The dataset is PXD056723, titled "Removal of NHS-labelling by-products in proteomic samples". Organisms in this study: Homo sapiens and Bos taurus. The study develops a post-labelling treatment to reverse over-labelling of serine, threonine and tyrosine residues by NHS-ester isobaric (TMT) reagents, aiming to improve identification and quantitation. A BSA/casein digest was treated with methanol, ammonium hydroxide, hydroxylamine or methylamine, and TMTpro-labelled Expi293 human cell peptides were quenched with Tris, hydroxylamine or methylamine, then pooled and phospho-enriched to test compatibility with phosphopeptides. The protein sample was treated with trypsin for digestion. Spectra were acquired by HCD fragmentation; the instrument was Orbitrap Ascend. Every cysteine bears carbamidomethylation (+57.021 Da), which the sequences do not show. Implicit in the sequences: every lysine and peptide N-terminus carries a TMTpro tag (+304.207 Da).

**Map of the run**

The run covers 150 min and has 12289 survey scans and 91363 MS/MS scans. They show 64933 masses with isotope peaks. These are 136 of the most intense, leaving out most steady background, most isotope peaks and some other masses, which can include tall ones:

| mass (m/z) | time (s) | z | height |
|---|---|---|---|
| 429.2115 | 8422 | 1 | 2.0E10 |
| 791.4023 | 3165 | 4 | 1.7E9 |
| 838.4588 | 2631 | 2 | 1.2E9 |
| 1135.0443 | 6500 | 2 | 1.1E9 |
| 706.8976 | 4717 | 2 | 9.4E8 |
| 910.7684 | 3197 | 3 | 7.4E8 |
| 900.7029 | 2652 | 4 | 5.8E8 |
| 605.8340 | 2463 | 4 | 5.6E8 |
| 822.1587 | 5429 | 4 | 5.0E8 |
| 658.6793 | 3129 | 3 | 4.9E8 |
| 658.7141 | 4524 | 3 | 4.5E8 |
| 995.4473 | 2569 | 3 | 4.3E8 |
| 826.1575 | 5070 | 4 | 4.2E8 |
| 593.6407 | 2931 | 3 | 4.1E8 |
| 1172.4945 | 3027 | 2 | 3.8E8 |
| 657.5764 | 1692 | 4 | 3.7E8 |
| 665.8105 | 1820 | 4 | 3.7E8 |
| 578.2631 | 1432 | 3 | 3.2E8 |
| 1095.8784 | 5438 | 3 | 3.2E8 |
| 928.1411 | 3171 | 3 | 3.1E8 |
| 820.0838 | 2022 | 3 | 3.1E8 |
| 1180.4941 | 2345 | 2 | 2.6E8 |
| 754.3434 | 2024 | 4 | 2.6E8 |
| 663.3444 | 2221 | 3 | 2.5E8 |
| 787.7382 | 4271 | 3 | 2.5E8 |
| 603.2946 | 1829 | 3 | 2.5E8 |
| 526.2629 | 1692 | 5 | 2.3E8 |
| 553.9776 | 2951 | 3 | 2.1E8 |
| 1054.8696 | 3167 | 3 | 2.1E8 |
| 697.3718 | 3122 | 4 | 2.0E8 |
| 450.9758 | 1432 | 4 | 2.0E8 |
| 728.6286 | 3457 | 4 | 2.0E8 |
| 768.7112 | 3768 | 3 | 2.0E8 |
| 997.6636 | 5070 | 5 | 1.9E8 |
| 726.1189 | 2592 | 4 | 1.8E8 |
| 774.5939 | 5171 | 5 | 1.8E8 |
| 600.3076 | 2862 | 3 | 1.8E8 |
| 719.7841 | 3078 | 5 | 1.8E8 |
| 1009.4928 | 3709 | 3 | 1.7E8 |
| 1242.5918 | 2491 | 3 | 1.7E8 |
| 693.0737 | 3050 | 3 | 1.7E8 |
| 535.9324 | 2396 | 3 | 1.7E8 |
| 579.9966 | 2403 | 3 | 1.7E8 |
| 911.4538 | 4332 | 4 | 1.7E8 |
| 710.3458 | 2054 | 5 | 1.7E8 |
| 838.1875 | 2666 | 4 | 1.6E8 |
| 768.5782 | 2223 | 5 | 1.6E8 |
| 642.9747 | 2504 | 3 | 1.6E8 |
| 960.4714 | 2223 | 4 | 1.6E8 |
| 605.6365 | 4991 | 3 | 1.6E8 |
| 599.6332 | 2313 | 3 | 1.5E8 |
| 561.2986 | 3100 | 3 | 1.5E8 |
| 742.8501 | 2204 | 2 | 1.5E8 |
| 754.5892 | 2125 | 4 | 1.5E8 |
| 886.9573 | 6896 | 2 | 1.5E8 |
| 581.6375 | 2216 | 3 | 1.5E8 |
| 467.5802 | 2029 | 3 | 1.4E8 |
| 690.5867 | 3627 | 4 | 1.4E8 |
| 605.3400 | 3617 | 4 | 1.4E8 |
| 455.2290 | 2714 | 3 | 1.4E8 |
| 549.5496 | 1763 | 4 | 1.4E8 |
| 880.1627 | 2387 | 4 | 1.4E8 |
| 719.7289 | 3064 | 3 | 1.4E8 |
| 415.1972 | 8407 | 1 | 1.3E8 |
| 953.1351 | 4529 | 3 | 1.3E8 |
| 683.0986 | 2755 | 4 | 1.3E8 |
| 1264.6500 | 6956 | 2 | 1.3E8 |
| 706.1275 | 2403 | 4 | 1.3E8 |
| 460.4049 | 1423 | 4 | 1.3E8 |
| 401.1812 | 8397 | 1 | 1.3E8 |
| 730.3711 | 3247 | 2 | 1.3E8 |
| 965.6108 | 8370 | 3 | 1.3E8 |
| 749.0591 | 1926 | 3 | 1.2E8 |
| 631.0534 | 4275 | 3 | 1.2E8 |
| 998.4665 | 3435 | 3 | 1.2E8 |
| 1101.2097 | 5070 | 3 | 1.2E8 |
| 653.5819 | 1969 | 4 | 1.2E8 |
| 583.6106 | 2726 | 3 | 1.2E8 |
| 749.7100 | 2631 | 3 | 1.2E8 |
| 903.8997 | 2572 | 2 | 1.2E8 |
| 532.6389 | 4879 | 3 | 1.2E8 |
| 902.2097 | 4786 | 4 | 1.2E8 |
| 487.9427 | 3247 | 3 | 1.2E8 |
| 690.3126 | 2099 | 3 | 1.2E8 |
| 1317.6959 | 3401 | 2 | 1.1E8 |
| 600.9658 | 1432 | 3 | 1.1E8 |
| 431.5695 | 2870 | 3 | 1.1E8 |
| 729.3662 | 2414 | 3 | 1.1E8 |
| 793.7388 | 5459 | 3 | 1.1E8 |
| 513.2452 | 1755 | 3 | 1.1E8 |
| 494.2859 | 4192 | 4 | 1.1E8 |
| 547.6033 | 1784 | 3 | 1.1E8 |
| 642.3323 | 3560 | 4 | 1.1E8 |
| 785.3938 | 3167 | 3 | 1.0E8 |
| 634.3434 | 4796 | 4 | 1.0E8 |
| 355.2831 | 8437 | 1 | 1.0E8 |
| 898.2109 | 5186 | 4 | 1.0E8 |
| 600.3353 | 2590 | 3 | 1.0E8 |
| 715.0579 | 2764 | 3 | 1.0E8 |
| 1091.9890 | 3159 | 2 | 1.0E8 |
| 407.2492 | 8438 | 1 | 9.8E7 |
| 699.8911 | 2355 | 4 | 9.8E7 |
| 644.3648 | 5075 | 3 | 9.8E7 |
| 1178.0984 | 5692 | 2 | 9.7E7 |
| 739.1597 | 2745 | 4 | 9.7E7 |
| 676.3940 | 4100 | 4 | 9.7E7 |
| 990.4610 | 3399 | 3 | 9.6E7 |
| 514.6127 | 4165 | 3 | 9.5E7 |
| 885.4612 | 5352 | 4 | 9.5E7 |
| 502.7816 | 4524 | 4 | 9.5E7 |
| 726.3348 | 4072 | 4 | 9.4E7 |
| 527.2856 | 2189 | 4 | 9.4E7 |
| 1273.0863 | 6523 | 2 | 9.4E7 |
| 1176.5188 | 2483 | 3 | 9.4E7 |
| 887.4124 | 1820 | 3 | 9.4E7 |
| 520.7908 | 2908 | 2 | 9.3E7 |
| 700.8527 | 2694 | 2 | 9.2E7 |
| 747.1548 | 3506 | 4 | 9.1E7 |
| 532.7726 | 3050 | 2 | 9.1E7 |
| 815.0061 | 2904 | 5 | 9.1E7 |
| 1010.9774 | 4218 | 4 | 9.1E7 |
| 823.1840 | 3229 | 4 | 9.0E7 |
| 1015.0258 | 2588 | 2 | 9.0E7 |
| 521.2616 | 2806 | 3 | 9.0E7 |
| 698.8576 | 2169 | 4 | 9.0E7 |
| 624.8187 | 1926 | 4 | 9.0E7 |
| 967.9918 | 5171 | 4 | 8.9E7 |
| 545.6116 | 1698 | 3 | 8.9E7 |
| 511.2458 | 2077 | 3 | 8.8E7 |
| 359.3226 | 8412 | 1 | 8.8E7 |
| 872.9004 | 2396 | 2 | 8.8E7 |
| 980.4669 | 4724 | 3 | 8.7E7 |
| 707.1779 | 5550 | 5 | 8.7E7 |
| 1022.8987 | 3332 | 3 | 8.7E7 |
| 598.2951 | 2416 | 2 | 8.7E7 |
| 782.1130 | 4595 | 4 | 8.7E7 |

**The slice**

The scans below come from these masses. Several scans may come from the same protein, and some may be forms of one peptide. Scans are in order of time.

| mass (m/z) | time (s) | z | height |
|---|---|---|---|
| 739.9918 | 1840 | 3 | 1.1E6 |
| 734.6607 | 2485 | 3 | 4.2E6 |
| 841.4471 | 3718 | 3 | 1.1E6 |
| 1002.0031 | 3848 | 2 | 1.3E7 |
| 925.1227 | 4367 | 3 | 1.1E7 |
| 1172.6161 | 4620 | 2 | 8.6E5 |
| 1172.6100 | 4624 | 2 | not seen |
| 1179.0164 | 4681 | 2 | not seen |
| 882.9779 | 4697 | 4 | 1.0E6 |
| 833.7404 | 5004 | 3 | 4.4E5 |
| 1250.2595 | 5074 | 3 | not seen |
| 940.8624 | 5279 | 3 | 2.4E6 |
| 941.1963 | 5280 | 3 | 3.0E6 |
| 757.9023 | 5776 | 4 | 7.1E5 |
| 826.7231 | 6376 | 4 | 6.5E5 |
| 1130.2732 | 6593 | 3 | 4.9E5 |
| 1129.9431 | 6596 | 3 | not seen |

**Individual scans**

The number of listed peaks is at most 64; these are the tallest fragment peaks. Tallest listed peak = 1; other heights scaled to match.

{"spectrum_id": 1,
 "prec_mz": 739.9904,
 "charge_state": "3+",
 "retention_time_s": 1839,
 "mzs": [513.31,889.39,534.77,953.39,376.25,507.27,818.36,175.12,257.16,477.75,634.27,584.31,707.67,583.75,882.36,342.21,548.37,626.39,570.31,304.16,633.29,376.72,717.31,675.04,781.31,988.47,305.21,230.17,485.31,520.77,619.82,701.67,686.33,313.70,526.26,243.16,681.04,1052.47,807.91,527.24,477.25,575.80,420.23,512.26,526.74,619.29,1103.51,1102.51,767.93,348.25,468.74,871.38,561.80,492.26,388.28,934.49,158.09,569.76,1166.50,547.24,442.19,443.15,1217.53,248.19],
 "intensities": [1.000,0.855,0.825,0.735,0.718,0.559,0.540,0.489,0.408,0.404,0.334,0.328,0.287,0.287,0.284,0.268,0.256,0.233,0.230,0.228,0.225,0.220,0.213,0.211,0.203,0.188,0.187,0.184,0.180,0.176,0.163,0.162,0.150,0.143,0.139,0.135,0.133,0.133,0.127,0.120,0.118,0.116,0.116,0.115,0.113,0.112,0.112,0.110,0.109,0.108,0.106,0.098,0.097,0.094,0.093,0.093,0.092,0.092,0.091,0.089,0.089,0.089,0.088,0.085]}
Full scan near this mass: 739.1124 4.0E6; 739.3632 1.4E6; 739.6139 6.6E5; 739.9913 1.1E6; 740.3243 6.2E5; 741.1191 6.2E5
Possible identities:
  AHLGS(ph)SDNVATM(ox)SNEER (85%)
  AHLGSS(ph)DNVATM(ox)SNEER (10%)
Positional isomers that this scan does not fully resolve.
Protein: Soluble lamin-associated protein of 75 kDa (FAM169A, Q9Y6X4)
Peak labels, assuming the first:
m/z 158.09: y1-NH3
m/z 175.12: y1
m/z 257.16: b2++
m/z 304.16: y2
m/z 305.21: tag ion
m/z 313.70: b3++
m/z 342.21: b4++
m/z 348.25: a1
m/z 376.25: b1
m/z 376.72: b5-H3PO4++
m/z 420.23: b6-H3PO4++
m/z 477.75: b7-H3PO4++
m/z 485.31: a2
m/z 513.31: b2
m/z 526.74: b7++
m/z 527.24: b7++ isotope
m/z 534.77: b8-H3PO4++
m/z 547.24: y4
m/z 583.75: b8++
m/z 584.31: b9-H3PO4++
m/z 619.82: b10-H3PO4++
m/z 626.39: b3
m/z 633.29: b9++
m/z 634.27: y5
m/z 717.31: y6-CH4SO
m/z 781.31: y6
m/z 818.36: y7-CH4SO
m/z 882.36: y7
m/z 889.39: y8-CH4SO
m/z 953.39: y8
m/z 988.47: y9-CH4SO
m/z 1052.47: b7
m/z 1102.51: y10-CH4SO
m/z 1103.51: y10-CH4SO isotope
m/z 1166.50: b8
m/z 1217.53: y11-CH4SO

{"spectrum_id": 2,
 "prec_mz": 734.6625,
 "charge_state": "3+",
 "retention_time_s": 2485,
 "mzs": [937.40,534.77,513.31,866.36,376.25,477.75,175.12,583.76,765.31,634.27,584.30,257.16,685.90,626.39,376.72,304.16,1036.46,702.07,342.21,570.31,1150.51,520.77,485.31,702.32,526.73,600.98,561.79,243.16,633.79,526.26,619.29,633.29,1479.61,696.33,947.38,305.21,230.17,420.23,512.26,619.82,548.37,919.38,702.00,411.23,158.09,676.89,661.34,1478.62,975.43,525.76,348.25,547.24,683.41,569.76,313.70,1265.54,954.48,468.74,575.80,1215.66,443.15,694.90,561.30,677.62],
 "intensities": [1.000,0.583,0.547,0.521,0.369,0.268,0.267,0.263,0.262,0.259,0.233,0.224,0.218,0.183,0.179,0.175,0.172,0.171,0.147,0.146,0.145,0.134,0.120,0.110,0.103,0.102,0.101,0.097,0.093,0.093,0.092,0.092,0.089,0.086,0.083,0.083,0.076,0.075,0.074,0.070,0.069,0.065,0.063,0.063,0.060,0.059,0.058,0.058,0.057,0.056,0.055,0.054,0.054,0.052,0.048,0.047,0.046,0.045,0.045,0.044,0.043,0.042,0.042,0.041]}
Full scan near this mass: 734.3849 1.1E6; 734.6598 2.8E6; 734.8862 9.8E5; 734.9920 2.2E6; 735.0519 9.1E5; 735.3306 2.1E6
Compared with scan 1, the neutral mass is about 15.98 Da lighter. Shared peaks include scan 1's b4++, b7++, b8++, b9++, y1, y2, y4 and y5. Shifted by that mass: scan 1's y6 to 765.31, y7 to 866.36, y8 to 937.40.
Possible identities:
  AHLGS(ph)SDNVATMSNEER (90%)
  AHLGSS(ph)DNVATMSNEER (5%)
Positional isomers that this scan does not fully resolve.
Protein: Soluble lamin-associated protein of 75 kDa (FAM169A, Q9Y6X4)
Peak labels, assuming the first:
m/z 158.09: y1-NH3
m/z 175.12: y1
m/z 257.16: b2++
m/z 304.16: y2
m/z 305.21: tag ion
m/z 313.70: b3++
m/z 342.21: b4++
m/z 348.25: a1
m/z 376.25: b1
m/z 376.72: b5-H3PO4++
m/z 420.23: b6-H3PO4++
m/z 477.75: b7-H3PO4++
m/z 485.31: a2
m/z 513.31: b2
m/z 526.73: b7++
m/z 534.77: b8-H3PO4++
m/z 547.24: y4
m/z 583.76: b8++
m/z 584.30: b9-H3PO4++
m/z 619.82: b10-H3PO4++
m/z 626.39: b3
m/z 633.29: b9++
m/z 633.79: b9++ isotope
m/z 634.27: y5
m/z 683.41: b4
m/z 702.00: prec-H3PO4+++
m/z 765.31: y6
m/z 866.36: y7
m/z 919.38: y8-H2O
m/z 937.40: y8
m/z 954.48: b7-H3PO4
m/z 1036.46: y9
m/z 1150.51: y10
m/z 1265.54: y11
m/z 1478.62: y14-H3PO4
m/z 1479.61: y14-H3PO4 isotope

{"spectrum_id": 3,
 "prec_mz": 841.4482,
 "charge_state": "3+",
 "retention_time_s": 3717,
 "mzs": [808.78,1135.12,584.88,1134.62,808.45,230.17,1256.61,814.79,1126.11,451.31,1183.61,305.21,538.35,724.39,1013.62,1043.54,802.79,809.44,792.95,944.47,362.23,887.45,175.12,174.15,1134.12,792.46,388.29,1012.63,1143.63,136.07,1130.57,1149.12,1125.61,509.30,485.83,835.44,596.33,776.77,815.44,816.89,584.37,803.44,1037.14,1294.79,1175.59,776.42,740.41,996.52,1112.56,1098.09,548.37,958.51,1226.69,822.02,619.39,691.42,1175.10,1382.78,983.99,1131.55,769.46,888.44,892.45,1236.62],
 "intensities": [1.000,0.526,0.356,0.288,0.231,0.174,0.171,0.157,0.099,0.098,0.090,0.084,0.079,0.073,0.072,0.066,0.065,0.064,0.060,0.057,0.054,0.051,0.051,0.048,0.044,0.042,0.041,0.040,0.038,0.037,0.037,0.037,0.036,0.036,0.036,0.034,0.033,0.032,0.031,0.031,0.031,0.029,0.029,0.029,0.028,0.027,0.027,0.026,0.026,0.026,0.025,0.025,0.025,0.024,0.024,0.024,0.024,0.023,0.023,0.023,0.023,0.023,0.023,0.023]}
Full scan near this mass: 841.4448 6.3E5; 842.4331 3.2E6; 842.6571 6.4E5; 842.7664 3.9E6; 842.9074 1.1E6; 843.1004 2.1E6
Possible identities:
  GFSQYGVSGS(ph)PTKSK (98%)
Protein: GATOR2 complex protein MIOS (MIOS, Q9NXC5)
Peak labels:
m/z 136.07: Imm-Y
m/z 305.21: tag ion
m/z 362.23: b1
m/z 451.31: y1
m/z 485.83: y3++
m/z 509.30: b2
m/z 538.35: y2
m/z 584.88: y5++
m/z 596.33: b3
m/z 619.39: y6-H3PO4++
m/z 691.42: y8-H3PO4++
m/z 724.39: b4
m/z 740.41: y8++
m/z 769.46: y10-H3PO4++
m/z 808.78: prec-H3PO4+++
m/z 809.44: y10-H2O++
m/z 835.44: prec-H2O+++
m/z 887.45: b5
m/z 944.47: b6
m/z 983.99: b13-H2O++
m/z 1043.54: b7
m/z 1112.56: b8-H2O
m/z 1130.57: b8
m/z 1256.61: b10-H3PO4
m/z 1294.79: y7-H3PO4

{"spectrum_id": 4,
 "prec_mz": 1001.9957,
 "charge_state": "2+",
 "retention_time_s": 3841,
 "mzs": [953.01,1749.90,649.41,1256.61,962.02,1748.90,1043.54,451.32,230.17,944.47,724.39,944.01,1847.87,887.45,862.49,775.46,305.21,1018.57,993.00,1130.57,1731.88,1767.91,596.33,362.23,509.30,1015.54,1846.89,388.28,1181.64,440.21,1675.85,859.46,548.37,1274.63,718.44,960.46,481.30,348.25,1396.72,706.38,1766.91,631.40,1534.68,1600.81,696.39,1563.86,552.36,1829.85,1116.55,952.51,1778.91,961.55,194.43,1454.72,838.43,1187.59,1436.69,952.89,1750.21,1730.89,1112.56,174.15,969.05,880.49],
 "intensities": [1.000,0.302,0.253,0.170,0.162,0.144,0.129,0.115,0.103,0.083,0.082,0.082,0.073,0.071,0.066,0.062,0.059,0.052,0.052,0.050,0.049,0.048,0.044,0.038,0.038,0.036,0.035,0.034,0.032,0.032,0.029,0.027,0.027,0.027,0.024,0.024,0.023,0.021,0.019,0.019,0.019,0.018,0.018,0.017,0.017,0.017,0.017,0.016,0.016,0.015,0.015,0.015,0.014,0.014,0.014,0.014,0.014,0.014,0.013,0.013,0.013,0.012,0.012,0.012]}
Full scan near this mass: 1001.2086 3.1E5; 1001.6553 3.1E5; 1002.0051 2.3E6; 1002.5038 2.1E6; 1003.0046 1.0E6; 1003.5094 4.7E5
Against scan 3, the neutral mass is about 519.35 Da lighter. Shared peaks include that scan's b2, b3, b4, b5, b6, b7, b8 and y1.
Possible identities:
  GFSQYGVSGS(ph)PTK (99%)
Protein: GATOR2 complex protein MIOS (MIOS, Q9NXC5)
Peak labels:
m/z 305.21: tag ion
m/z 362.23: b1
m/z 451.32: y1
m/z 481.30: a2
m/z 509.30: b2
m/z 552.36: y2
m/z 596.33: b3
m/z 631.40: y3-H2O
m/z 649.41: y3
m/z 696.39: a4
m/z 706.38: b4-H2O
m/z 718.44: y4-H3PO4
m/z 724.39: b4
m/z 775.46: y5-H3PO4
m/z 859.46: a5
m/z 862.49: y6-H3PO4
m/z 887.45: b5
m/z 944.47: b6
m/z 953.01: prec-H3PO4++
m/z 960.46: y6
m/z 961.55: y7-H3PO4
m/z 993.00: prec-H2O++
m/z 1015.54: a7
m/z 1018.57: y8-H3PO4
m/z 1043.54: b7
m/z 1112.56: b8-H2O
m/z 1116.55: y8
m/z 1130.57: b8
m/z 1181.64: y9-H3PO4
m/z 1187.59: b9
m/z 1256.61: b10-H3PO4
m/z 1396.72: y11-H3PO4
m/z 1454.72: b12-H3PO4
m/z 1534.68: b12-H2O

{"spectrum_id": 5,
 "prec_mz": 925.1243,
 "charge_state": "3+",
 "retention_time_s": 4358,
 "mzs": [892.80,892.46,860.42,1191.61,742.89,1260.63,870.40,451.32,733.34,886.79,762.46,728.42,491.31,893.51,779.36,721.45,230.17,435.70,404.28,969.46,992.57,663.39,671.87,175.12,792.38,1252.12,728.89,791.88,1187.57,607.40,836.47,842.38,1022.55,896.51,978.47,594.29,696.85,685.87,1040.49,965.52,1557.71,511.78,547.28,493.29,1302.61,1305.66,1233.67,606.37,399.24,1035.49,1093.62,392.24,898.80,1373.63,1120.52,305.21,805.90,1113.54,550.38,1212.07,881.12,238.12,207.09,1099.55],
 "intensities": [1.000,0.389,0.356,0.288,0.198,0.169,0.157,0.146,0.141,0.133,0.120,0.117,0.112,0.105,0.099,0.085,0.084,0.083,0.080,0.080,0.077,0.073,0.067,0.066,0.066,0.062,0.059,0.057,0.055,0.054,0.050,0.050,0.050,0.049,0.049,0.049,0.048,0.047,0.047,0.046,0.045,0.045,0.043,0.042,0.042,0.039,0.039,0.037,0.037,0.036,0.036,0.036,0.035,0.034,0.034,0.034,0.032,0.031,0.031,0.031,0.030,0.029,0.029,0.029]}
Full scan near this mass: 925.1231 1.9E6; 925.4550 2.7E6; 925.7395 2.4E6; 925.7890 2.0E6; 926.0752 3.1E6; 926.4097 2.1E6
Possible identities:
  STIGVMVTAS(ph)HNPEEDNGVK (95%)
  STIGVMVT(ph)ASHNPEEDNGVK (5%)
Positional isomers that this scan does not fully resolve.
Protein: Phosphoacetylglucosamine mutase (PGM3, O95394)
Peak labels, assuming the first:
m/z 305.21: tag ion
m/z 392.24: b1
m/z 451.32: y1
m/z 493.29: b2
m/z 550.38: y2
m/z 606.37: b3
m/z 607.40: y3
m/z 663.39: b4
m/z 685.87: b11-H3PO4++
m/z 721.45: y4
m/z 742.89: b12-H3PO4++
m/z 762.46: b5
m/z 791.88: b12++
m/z 792.38: b12++ isotope
m/z 836.47: y5
m/z 892.46: prec-H3PO4+++
m/z 892.80: prec-H3PO4+++ isotope
m/z 893.51: b6
m/z 965.52: y6
m/z 992.57: b7
m/z 1093.62: b8
m/z 1191.61: y8
m/z 1233.67: b10-H3PO4
m/z 1305.66: y9

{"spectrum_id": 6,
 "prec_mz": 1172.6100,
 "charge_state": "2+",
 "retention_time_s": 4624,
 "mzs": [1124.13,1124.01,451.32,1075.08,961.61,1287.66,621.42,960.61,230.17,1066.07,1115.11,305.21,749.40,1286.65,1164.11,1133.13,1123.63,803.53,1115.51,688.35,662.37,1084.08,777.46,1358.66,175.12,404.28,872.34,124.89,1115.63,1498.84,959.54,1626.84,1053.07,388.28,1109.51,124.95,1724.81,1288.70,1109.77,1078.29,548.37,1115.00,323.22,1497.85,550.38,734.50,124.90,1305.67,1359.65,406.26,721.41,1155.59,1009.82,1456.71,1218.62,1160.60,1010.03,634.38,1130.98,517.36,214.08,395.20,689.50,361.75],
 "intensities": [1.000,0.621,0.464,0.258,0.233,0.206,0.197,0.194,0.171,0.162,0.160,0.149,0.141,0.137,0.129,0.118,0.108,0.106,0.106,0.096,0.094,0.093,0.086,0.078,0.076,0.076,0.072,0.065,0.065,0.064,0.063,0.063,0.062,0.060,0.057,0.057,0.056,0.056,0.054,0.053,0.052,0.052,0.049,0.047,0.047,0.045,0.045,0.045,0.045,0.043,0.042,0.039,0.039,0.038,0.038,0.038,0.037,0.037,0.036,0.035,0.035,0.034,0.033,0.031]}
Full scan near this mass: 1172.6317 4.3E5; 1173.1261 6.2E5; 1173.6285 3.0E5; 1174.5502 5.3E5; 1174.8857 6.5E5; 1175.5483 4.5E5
Possible identities:
  TQQSPISNGS(ph)PELGIK (95%)
Protein: ETS-related transcription factor Elf-2 (ELF2, Q15723)
Peak labels:
m/z 305.21: tag ion
m/z 406.26: b1
m/z 451.32: y1
m/z 621.42: y3
m/z 634.38: a3
m/z 662.37: b3
m/z 721.41: a4
m/z 734.50: y4
m/z 749.40: b4
m/z 959.54: b6
m/z 1123.63: prec-H3PO4++
m/z 1160.60: b8
m/z 1286.65: b10-H3PO4
m/z 1287.66: b10-H3PO4 isotope
m/z 1497.85: y12-H3PO4

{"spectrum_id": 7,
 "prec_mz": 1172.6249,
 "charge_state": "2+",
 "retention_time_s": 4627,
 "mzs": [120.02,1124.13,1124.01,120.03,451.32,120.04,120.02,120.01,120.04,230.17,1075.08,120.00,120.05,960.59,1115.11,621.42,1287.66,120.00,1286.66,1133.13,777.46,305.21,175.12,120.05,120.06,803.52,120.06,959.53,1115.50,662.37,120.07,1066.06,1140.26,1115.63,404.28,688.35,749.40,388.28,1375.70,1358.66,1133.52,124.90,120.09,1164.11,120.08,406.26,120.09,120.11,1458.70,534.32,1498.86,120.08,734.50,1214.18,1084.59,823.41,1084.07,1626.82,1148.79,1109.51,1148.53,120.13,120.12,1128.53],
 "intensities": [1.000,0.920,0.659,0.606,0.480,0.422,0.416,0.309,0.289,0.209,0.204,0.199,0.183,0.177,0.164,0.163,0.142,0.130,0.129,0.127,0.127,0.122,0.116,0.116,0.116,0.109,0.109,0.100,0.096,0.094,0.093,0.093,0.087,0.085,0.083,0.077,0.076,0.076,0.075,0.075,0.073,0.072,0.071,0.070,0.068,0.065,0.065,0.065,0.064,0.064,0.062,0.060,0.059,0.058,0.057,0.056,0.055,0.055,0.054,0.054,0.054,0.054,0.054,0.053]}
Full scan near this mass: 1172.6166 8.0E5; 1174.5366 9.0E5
The same precursor as scan 6 and at about the same time. Recurring here: scan 6's b1, b3, b4, b6, y1, y3 and y4.
Possible identities:
  TQQSPISNGS(ph)PELGIK (60%)
  TQQSPIS(ph)NGSPELGIK (25%)
Positional isomers that this scan does not fully resolve.
Protein: ETS-related transcription factor Elf-2 (ELF2, Q15723)
Peak labels, assuming the first:
m/z 305.21: tag ion
m/z 406.26: b1
m/z 451.32: y1
m/z 534.32: b2
m/z 621.42: y3
m/z 662.37: b3
m/z 734.50: y4
m/z 749.40: b4
m/z 959.53: b6
m/z 960.59: y6
m/z 1164.11: prec-NH3++
m/z 1286.66: b10-H3PO4
m/z 1287.66: b10-H3PO4 isotope

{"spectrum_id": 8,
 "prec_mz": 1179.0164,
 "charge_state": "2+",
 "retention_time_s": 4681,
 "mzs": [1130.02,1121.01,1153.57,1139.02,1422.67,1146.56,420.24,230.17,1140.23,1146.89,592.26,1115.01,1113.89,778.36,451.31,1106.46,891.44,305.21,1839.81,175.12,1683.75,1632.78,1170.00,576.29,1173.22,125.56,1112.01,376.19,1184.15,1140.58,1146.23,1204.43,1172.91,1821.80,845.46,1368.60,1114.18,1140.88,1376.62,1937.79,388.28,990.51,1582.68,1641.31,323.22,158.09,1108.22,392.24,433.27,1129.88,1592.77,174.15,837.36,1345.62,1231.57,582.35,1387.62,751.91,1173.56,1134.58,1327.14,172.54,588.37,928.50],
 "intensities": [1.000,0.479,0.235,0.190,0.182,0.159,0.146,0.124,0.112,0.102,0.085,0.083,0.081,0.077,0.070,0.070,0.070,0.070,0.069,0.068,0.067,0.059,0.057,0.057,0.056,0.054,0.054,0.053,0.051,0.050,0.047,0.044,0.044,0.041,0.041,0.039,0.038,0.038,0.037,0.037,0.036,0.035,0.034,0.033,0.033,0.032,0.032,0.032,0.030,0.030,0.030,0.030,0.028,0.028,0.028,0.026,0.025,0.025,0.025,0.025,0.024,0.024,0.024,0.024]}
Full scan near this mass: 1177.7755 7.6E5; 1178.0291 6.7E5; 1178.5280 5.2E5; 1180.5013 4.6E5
Possible identities:
  DSS(ph)TCPGDYVLSVSENSR (80%)
  DS(ph)STCPGDYVLSVSENSR (15%)
Positional isomers that this scan does not fully resolve.
Protein: Crk-like protein (CRKL, P46109)
Peak labels, assuming the first:
m/z 158.09: y1-NH3
m/z 175.12: y1
m/z 305.21: tag ion
m/z 376.19: y3
m/z 392.24: a1
m/z 420.24: b1
m/z 576.29: b3-H3PO4
m/z 592.26: y5
m/z 778.36: y7
m/z 837.36: b5-H3PO4
m/z 891.44: y8
m/z 990.51: y9
m/z 1106.46: b8-H3PO4
m/z 1130.02: prec-H3PO4++
m/z 1153.57: y10
m/z 1170.00: prec-H2O++
m/z 1204.43: b8
m/z 1368.60: b10-H3PO4
m/z 1422.67: y13
m/z 1683.75: y15
m/z 1839.81: y17-H3PO4
m/z 1937.79: y17

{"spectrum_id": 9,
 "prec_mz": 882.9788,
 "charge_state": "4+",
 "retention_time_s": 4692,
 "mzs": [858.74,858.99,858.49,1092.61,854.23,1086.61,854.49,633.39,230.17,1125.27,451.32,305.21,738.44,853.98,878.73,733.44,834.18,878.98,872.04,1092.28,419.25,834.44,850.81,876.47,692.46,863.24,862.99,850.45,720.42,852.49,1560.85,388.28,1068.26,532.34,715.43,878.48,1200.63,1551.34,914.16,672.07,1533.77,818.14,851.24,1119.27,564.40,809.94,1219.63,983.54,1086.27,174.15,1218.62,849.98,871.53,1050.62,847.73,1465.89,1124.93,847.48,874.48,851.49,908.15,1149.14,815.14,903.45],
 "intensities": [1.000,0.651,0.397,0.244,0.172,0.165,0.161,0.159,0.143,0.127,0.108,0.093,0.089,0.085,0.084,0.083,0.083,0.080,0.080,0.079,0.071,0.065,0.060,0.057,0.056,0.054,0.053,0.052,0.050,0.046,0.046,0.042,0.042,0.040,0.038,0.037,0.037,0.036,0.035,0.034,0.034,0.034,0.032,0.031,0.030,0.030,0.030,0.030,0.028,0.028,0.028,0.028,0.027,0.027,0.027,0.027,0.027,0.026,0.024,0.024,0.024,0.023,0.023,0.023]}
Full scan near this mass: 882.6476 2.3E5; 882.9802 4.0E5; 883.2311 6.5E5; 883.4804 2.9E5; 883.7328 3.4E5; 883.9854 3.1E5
Possible identities:
  NLTSSS(ph)LNDISDKPEKDQLK (50%)
  NLTSS(ph)SLNDISDKPEKDQLK (45%)
Positional isomers that this scan does not fully resolve.
Protein: Electrogenic sodium bicarbonate cotransporter 1 (SLC4A4, Q9Y6R1)
Peak labels, assuming the first:
m/z 305.21: tag ion
m/z 419.25: b1
m/z 451.32: y1
m/z 532.34: b2
m/z 564.40: y2
m/z 692.46: y3
m/z 720.42: b4
m/z 733.44: y7++
m/z 738.44: y11+++
m/z 852.49: y14+++
m/z 858.49: prec-H3PO4++++
m/z 858.74: prec-H3PO4++++ isotope
m/z 858.99: prec-H3PO4++++ 2nd isotope
m/z 876.47: b6-H3PO4
m/z 878.48: prec-H2O++++
m/z 878.73: prec-NH3++++
m/z 878.98: prec-NH3++++ isotope
m/z 908.15: b16+++
m/z 983.54: b13-H3PO4++
m/z 1050.62: y10++
m/z 1218.62: b9-H3PO4
m/z 1219.63: b9-H3PO4 isotope
m/z 1465.89: y7
m/z 1533.77: b12-H3PO4

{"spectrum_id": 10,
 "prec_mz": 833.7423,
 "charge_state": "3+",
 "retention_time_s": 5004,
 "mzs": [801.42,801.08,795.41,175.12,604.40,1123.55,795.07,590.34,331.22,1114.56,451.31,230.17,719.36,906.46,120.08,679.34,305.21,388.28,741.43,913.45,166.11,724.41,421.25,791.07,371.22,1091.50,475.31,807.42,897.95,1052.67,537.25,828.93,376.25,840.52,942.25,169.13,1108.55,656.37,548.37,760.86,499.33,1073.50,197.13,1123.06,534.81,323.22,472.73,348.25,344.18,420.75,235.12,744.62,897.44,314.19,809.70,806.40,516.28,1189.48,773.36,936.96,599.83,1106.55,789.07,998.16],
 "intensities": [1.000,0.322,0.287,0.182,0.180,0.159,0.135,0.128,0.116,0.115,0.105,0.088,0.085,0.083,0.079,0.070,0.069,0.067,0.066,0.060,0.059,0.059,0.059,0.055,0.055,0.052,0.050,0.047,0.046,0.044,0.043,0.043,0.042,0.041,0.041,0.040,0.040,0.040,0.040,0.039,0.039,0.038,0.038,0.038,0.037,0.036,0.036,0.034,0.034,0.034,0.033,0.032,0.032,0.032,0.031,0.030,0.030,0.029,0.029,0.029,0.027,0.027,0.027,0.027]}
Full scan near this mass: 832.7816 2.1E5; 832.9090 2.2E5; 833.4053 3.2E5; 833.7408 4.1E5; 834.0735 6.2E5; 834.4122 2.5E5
Possible identities:
  AVDS(ph)SSEEIEVEVPVVDRR (40%)
  AVDSS(ph)SEEIEVEVPVVDRR (30%)
  AVDSSS(ph)EEIEVEVPVVDRR (30%)
Positional isomers that this scan does not fully resolve.
Protein: Soluble lamin-associated protein of 75 kDa (FAM169A, Q9Y6X4)
Peak labels, assuming the first:
m/z 166.11: y2++
m/z 175.12: y1
m/z 305.21: tag ion
m/z 314.19: y2-NH3
m/z 331.22: y2
m/z 348.25: a1
m/z 371.22: y6++
m/z 376.25: b1
m/z 420.75: y7++
m/z 475.31: b2
m/z 534.81: y9++
m/z 590.34: b3
m/z 724.41: y6-NH3
m/z 741.43: y6
m/z 801.08: prec-H3PO4+++
m/z 906.46: y16-H3PO4++
m/z 1091.50: b8-H3PO4
m/z 1189.48: b8

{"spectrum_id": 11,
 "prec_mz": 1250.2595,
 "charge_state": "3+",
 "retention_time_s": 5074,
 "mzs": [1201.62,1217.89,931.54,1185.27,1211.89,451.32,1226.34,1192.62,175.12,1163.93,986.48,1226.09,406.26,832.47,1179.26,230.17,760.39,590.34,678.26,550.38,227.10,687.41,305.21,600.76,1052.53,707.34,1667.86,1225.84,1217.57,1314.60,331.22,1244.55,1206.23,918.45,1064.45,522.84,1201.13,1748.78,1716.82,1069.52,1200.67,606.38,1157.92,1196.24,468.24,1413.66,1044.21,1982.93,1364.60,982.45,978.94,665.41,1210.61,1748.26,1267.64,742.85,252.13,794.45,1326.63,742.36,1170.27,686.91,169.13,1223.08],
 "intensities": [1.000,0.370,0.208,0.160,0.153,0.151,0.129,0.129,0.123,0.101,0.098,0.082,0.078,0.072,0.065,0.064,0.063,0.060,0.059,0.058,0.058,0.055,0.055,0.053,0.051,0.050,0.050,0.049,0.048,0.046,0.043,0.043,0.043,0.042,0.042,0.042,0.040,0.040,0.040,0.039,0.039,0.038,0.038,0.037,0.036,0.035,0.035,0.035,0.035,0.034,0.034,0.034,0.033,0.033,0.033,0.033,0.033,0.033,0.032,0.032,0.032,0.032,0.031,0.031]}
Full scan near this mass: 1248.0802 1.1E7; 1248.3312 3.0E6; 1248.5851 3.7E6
Possible identities: none found

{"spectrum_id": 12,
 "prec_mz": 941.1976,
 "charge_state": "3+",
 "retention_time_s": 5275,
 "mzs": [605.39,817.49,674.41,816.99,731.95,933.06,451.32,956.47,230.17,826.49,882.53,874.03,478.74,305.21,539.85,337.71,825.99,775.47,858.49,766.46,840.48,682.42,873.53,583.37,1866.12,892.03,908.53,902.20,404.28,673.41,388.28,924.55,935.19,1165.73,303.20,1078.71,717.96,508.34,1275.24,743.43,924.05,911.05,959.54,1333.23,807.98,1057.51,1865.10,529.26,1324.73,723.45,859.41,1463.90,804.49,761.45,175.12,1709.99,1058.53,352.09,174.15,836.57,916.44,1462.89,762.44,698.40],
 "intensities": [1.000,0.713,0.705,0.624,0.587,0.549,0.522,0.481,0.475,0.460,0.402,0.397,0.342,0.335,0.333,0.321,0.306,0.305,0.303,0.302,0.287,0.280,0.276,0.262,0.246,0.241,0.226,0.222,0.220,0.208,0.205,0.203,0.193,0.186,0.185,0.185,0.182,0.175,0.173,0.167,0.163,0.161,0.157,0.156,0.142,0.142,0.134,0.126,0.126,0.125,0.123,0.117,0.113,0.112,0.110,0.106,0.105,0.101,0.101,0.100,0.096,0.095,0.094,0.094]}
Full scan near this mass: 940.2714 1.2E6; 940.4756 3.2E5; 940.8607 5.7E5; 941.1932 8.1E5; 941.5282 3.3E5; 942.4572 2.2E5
Possible identities:
  VKLESPTVSTLTPSS(ph)PGK at M+1 (98%)
Protein: Pyrroline-5-carboxylate reductase 2 (PYCR2, Q96C36)
Peak labels:
m/z 303.20: y3++
m/z 305.21: tag ion
m/z 337.71: y4-H3PO4++
m/z 352.09: internal PSS(ph)
m/z 404.28: b1
m/z 451.32: y1
m/z 478.74: y6++
m/z 508.34: y2
m/z 529.26: y7++
m/z 539.85: b4++
m/z 583.37: b5++
m/z 605.39: y3
m/z 673.41: b7-H2O++
m/z 674.41: y4-H3PO4
m/z 682.42: b7++
m/z 731.95: b8++
m/z 761.45: y5-H3PO4
m/z 766.46: b9-H2O++
m/z 775.47: b9++
m/z 816.99: b10-H2O++
m/z 817.49: b10-H2O++ isotope
m/z 825.99: b10++
m/z 826.49: b10++ isotope
m/z 836.57: b2
m/z 858.49: y6-H3PO4
m/z 859.41: y5
m/z 873.53: b11-H2O++
m/z 874.03: b11-H2O++ isotope
m/z 882.53: b11++
m/z 924.05: b12-H2O++
m/z 924.55: b12-H2O++ isotope
m/z 933.06: b12++
m/z 935.19: prec-NH3+++
m/z 956.47: y6
m/z 959.54: y7-H3PO4
m/z 1057.51: y7
m/z 1078.71: b4
m/z 1165.73: b5
m/z 1462.89: b8
m/z 1463.90: b8 isotope
m/z 1865.10: b12
m/z 1866.12: b12 isotope

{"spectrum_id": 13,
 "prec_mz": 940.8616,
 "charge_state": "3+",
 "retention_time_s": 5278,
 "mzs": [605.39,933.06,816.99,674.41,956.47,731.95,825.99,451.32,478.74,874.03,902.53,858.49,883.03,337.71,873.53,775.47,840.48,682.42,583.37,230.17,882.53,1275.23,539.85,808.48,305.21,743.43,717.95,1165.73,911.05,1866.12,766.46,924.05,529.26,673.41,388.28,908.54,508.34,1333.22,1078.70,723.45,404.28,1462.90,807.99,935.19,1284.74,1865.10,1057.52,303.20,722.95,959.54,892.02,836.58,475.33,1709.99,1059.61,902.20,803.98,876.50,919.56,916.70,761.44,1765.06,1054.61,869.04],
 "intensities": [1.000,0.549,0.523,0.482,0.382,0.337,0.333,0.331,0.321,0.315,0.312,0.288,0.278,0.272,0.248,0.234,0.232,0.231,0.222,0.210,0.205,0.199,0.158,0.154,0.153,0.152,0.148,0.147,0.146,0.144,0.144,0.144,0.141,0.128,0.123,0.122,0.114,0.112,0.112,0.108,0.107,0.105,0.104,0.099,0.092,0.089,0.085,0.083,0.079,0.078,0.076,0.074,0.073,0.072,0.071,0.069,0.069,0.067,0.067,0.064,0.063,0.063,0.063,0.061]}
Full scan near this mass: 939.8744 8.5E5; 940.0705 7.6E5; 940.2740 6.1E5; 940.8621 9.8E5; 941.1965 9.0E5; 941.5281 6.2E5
Possible identities:
  VKLESPTVSTLTPSS(ph)PGK (98%)
Protein: Pyrroline-5-carboxylate reductase 2 (PYCR2, Q96C36)
Peak labels:
m/z 303.20: y3++
m/z 305.21: tag ion
m/z 337.71: y4-H3PO4++
m/z 404.28: b1
m/z 451.32: y1
m/z 475.33: b3++
m/z 478.74: y6++
m/z 508.34: y2
m/z 529.26: y7++
m/z 539.85: b4++
m/z 583.37: b5++
m/z 605.39: y3
m/z 673.41: b7-H2O++
m/z 674.41: y4-H3PO4
m/z 682.42: b7++
m/z 722.95: b8-H2O++
m/z 723.45: b8-H2O++ isotope
m/z 731.95: b8++
m/z 761.44: y5-H3PO4
m/z 766.46: b9-H2O++
m/z 775.47: b9++
m/z 816.99: b10-H2O++
m/z 825.99: b10++
m/z 836.58: b2
m/z 858.49: y6-H3PO4
m/z 873.53: b11-H2O++
m/z 874.03: b11-H2O++ isotope
m/z 882.53: b11++
m/z 883.03: b11++ isotope
m/z 924.05: b12-H2O++
m/z 933.06: b12++
m/z 935.19: prec-NH3+++
m/z 956.47: y6
m/z 959.54: y7-H3PO4
m/z 1057.52: y7
m/z 1059.61: b15-H3PO4++
m/z 1078.70: b4
m/z 1165.73: b5
m/z 1462.90: b8
m/z 1865.10: b12
m/z 1866.12: b12 isotope

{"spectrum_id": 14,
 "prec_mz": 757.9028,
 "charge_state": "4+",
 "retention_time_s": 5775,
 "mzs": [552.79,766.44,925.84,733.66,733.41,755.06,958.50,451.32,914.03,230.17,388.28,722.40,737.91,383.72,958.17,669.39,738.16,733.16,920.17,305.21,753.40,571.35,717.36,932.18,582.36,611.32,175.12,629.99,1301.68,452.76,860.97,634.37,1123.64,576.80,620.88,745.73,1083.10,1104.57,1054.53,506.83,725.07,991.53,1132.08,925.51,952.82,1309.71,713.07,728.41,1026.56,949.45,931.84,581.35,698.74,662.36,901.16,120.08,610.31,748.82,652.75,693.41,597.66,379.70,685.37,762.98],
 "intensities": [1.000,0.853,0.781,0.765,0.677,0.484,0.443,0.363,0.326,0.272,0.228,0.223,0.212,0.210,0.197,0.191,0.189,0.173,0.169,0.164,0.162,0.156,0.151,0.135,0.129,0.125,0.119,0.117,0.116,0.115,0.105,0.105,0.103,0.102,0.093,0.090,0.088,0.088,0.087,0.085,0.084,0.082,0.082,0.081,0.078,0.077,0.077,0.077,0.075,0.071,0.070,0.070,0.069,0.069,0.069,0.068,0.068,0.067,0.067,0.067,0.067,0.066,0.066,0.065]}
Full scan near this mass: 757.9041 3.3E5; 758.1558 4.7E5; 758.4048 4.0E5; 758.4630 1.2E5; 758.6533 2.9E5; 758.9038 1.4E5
Possible identities:
  SLENRMS(ph)PSKSPFLPSMK (99%)
Protein: AT-rich interactive domain-containing protein 1B (ARID1B, Q8NFD5)
Peak labels:
m/z 120.08: Imm-F
m/z 305.21: tag ion
m/z 383.72: y4++
m/z 451.32: y1
m/z 452.76: b5++
m/z 552.79: b7-H3PO4++
m/z 582.36: y2
m/z 634.37: b3
m/z 669.39: y3
m/z 717.36: b13+++
m/z 733.41: prec-H3PO4++++
m/z 733.66: prec-H3PO4++++ isotope
m/z 753.40: prec-H2O++++
m/z 755.06: b14+++
m/z 766.44: y4
m/z 860.97: b10-H3PO4++
m/z 914.03: y11++
m/z 1026.56: b13-H3PO4++
m/z 1083.10: b14-H3PO4++
m/z 1104.57: b7-H3PO4
m/z 1123.64: y7
m/z 1132.08: b14++

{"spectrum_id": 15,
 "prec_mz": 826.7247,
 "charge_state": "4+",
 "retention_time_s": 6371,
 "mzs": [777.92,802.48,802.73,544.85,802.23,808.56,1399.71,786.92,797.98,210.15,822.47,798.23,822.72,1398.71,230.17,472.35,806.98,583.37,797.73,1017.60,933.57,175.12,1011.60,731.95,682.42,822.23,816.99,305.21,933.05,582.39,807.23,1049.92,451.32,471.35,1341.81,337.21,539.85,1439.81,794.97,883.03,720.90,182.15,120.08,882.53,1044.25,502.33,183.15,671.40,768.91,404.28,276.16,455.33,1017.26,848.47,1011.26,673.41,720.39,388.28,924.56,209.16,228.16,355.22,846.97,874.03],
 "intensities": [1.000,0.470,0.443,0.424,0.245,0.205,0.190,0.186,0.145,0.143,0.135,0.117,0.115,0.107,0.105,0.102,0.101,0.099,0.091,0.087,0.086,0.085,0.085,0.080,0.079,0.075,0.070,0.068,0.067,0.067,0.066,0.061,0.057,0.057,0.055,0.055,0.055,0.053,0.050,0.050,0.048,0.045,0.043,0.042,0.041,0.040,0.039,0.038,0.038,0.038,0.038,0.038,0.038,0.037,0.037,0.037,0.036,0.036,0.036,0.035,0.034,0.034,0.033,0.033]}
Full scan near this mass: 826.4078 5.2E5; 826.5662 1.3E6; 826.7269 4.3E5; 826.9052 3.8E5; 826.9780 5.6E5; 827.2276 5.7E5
Relative to scan 13, this peptide measures about 483.31 Da heavier. The peaks in common include scan 13's b1, b4++, b5++, b7++, b8++, b11++ and b12++. Moved by the same mass, divided by the ion's charge: that scan's y3++ to 544.85 (y7++ here), y6++ to 720.39 (y10++ here).
Possible identities:
  VKLESPTVSTLTPSS(ph)PGKLLTR (85%)
  VKLESPTVSTLTPS(ph)SPGKLLTR (15%)
Positional isomers that this scan does not fully resolve.
Protein: Pyrroline-5-carboxylate reductase 2 (PYCR2, Q96C36)
Peak labels, assuming the first:
m/z 175.12: y1
m/z 276.16: y2
m/z 305.21: tag ion
m/z 404.28: b1
m/z 502.33: y4
m/z 539.85: b4++
m/z 544.85: y7++
m/z 583.37: b5++
m/z 671.40: y10-H3PO4++
m/z 673.41: b7-H2O++
m/z 682.42: b7++
m/z 720.39: y10++
m/z 720.90: y10++ isotope
m/z 731.95: b8++
m/z 802.23: prec-H3PO4++++
m/z 802.48: prec-H3PO4++++ isotope
m/z 802.73: prec-H3PO4++++ 2nd isotope
m/z 816.99: b10-H2O++
m/z 822.23: prec-H2O++++
m/z 822.47: prec-NH3++++
m/z 822.72: prec-NH3++++ isotope
m/z 882.53: b11++
m/z 883.03: b11++ isotope
m/z 933.05: b12++
m/z 1341.81: y10-H3PO4

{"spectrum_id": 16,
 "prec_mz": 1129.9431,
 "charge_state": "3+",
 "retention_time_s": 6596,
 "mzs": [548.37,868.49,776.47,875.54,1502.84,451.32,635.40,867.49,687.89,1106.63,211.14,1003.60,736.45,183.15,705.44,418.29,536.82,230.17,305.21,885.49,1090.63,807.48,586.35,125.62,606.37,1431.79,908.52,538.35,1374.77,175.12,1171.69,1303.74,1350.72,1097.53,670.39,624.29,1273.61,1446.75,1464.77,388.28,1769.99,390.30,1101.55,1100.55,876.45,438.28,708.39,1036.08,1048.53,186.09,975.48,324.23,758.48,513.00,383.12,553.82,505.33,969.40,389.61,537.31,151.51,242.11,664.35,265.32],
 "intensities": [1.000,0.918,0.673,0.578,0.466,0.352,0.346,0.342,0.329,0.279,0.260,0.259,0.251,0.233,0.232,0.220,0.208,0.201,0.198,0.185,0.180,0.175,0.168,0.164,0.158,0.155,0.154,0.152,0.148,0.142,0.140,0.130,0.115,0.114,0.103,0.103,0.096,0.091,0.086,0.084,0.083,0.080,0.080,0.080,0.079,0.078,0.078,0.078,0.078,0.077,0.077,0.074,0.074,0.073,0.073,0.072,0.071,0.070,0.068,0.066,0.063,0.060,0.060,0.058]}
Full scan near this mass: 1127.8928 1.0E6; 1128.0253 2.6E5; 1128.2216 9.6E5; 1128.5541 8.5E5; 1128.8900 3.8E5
Possible identities:
  ISTVAVQSVNAGAPLITSTS(ph)PTTATSPK (80%)
  ISTVAVQSVNAGAPLITS(ph)TSPTTATSPK (10%)
Positional isomers that this scan does not fully resolve.
Protein: ETS-related transcription factor Elf-2 (ELF2, Q15723)
Peak labels, assuming the first:
m/z 183.15: internal PL-CO
m/z 186.09: internal NA
m/z 211.14: internal PL
m/z 305.21: tag ion
m/z 324.23: internal PLI
m/z 390.30: a1
m/z 418.29: b1
m/z 451.32: y1
m/z 505.33: b2
m/z 548.37: y2
m/z 553.82: y8++
m/z 606.37: b3
m/z 635.40: y3
m/z 705.44: b4
m/z 736.45: y4
m/z 776.47: b5
m/z 807.48: y5
m/z 875.54: b6
m/z 908.52: y6
m/z 1003.60: b7
m/z 1090.63: b8
m/z 1106.63: y8
m/z 1171.69: b9-H2O
m/z 1273.61: y9
m/z 1303.74: b10
m/z 1374.77: b11
m/z 1431.79: b12
m/z 1464.77: y12-H3PO4
m/z 1502.84: b13

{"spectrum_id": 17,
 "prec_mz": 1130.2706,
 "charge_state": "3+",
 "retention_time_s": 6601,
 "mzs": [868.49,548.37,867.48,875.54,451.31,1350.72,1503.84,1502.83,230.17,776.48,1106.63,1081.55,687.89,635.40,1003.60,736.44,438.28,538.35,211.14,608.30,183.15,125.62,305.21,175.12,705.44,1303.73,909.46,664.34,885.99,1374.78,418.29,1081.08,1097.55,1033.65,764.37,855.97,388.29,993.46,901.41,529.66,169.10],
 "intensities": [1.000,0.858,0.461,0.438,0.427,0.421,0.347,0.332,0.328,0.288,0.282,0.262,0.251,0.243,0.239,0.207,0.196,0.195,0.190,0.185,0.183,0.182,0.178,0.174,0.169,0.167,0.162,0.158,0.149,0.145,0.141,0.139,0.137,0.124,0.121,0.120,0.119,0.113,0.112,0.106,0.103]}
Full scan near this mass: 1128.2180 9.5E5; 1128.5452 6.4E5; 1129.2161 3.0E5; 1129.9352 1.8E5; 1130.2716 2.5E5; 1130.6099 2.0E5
Possible identities:
  ISTVAVQSVNAGAPLITSTS(ph)PTTATSPK at M+1 (60%)
  ISTVAVQSVNAGAPLITS(ph)TSPTTATSPK at M+1 (15%)
  ISTVAVQSVNAGAPLIT(ph)STSPTTATSPK at M+1 (5%)
  ISTVAVQSVNAGAPLITST(ph)SPTTATSPK at M+1 (5%)
Positional isomers that this scan does not fully resolve.
Protein: ETS-related transcription factor Elf-2 (ELF2, Q15723)
Peak labels, assuming the first:
m/z 305.21: tag ion
m/z 418.29: b1
m/z 451.31: y1
m/z 548.37: y2
m/z 635.40: y3
m/z 705.44: b4
m/z 736.44: y4
m/z 776.48: b5
m/z 875.54: b6
m/z 1003.60: b7
m/z 1106.63: y8
m/z 1303.73: b10
m/z 1374.78: b11
m/z 1502.83: b13
m/z 1503.84: b13 isotope

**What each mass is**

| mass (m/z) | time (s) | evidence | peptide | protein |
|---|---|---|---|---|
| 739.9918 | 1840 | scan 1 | AHLGS(ph)SDNVATM(ox)SNEER (site uncertain) | FAM169A |
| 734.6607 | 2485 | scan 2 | AHLGS(ph)SDNVATMSNEER (site uncertain) | FAM169A |
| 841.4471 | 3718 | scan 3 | GFSQYGVSGS(ph)PTKSK | MIOS |
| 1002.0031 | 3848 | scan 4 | GFSQYGVSGS(ph)PTK | MIOS |
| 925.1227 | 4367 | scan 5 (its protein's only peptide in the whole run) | STIGVMVTAS(ph)HNPEEDNGVK (site uncertain) | PGM3 (rests on one peptide) |
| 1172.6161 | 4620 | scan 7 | TQQSPISNGS(ph)PELGIK (site uncertain) | ELF2 |
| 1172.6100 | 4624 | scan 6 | TQQSPISNGS(ph)PELGIK | ELF2 |
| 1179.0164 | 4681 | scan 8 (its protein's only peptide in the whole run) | DSS(ph)TCPGDYVLSVSENSR (site uncertain) | CRKL (rests on one peptide) |
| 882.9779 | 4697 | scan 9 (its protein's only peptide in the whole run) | NLTSSS(ph)LNDISDKPEKDQLK (site uncertain) | SLC4A4 (rests on one peptide) |
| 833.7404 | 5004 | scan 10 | AVDS(ph)SSEEIEVEVPVVDRR (site uncertain) | FAM169A |
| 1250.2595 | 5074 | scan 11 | unlabelled | - |
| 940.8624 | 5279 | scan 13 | VKLESPTVSTLTPSS(ph)PGK | PYCR2 |
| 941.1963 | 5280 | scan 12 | VKLESPTVSTLTPSS(ph)PGK at M+1 | PYCR2 |
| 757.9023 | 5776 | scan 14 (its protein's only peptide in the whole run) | SLENRMS(ph)PSKSPFLPSMK | ARID1B (rests on one peptide) |
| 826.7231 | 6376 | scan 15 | VKLESPTVSTLTPSS(ph)PGKLLTR (site uncertain) | PYCR2 |
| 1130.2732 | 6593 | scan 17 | ISTVAVQSVNAGAPLITSTS(ph)PTTATSPK at M+1 (site uncertain) | ELF2 |
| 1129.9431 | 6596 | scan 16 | ISTVAVQSVNAGAPLITSTS(ph)PTTATSPK (site uncertain) | ELF2 |

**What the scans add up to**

- Scans 1, 2 and 10: 2 peptides of Soluble lamin-associated protein of 75 kDa (FAM169A, Q9Y6X4). These scans cover residues 522-538 and 632-650 of its 670 residues.
- Scans 3 and 4: 2 peptides of GATOR2 complex protein MIOS (MIOS, Q9NXC5). These scans cover residues 757-771 of its 875 residues.
- Scans 6, 7, 16 and 17: 2 peptides of ETS-related transcription factor Elf-2 (ELF2, Q15723). These scans cover residues 182-197 and 405-432 of its 593 residues.
- Scans 12, 13 and 15: 2 peptides of Pyrroline-5-carboxylate reductase 2 (PYCR2, Q96C36). These scans cover residues 290-311 of its 320 residues.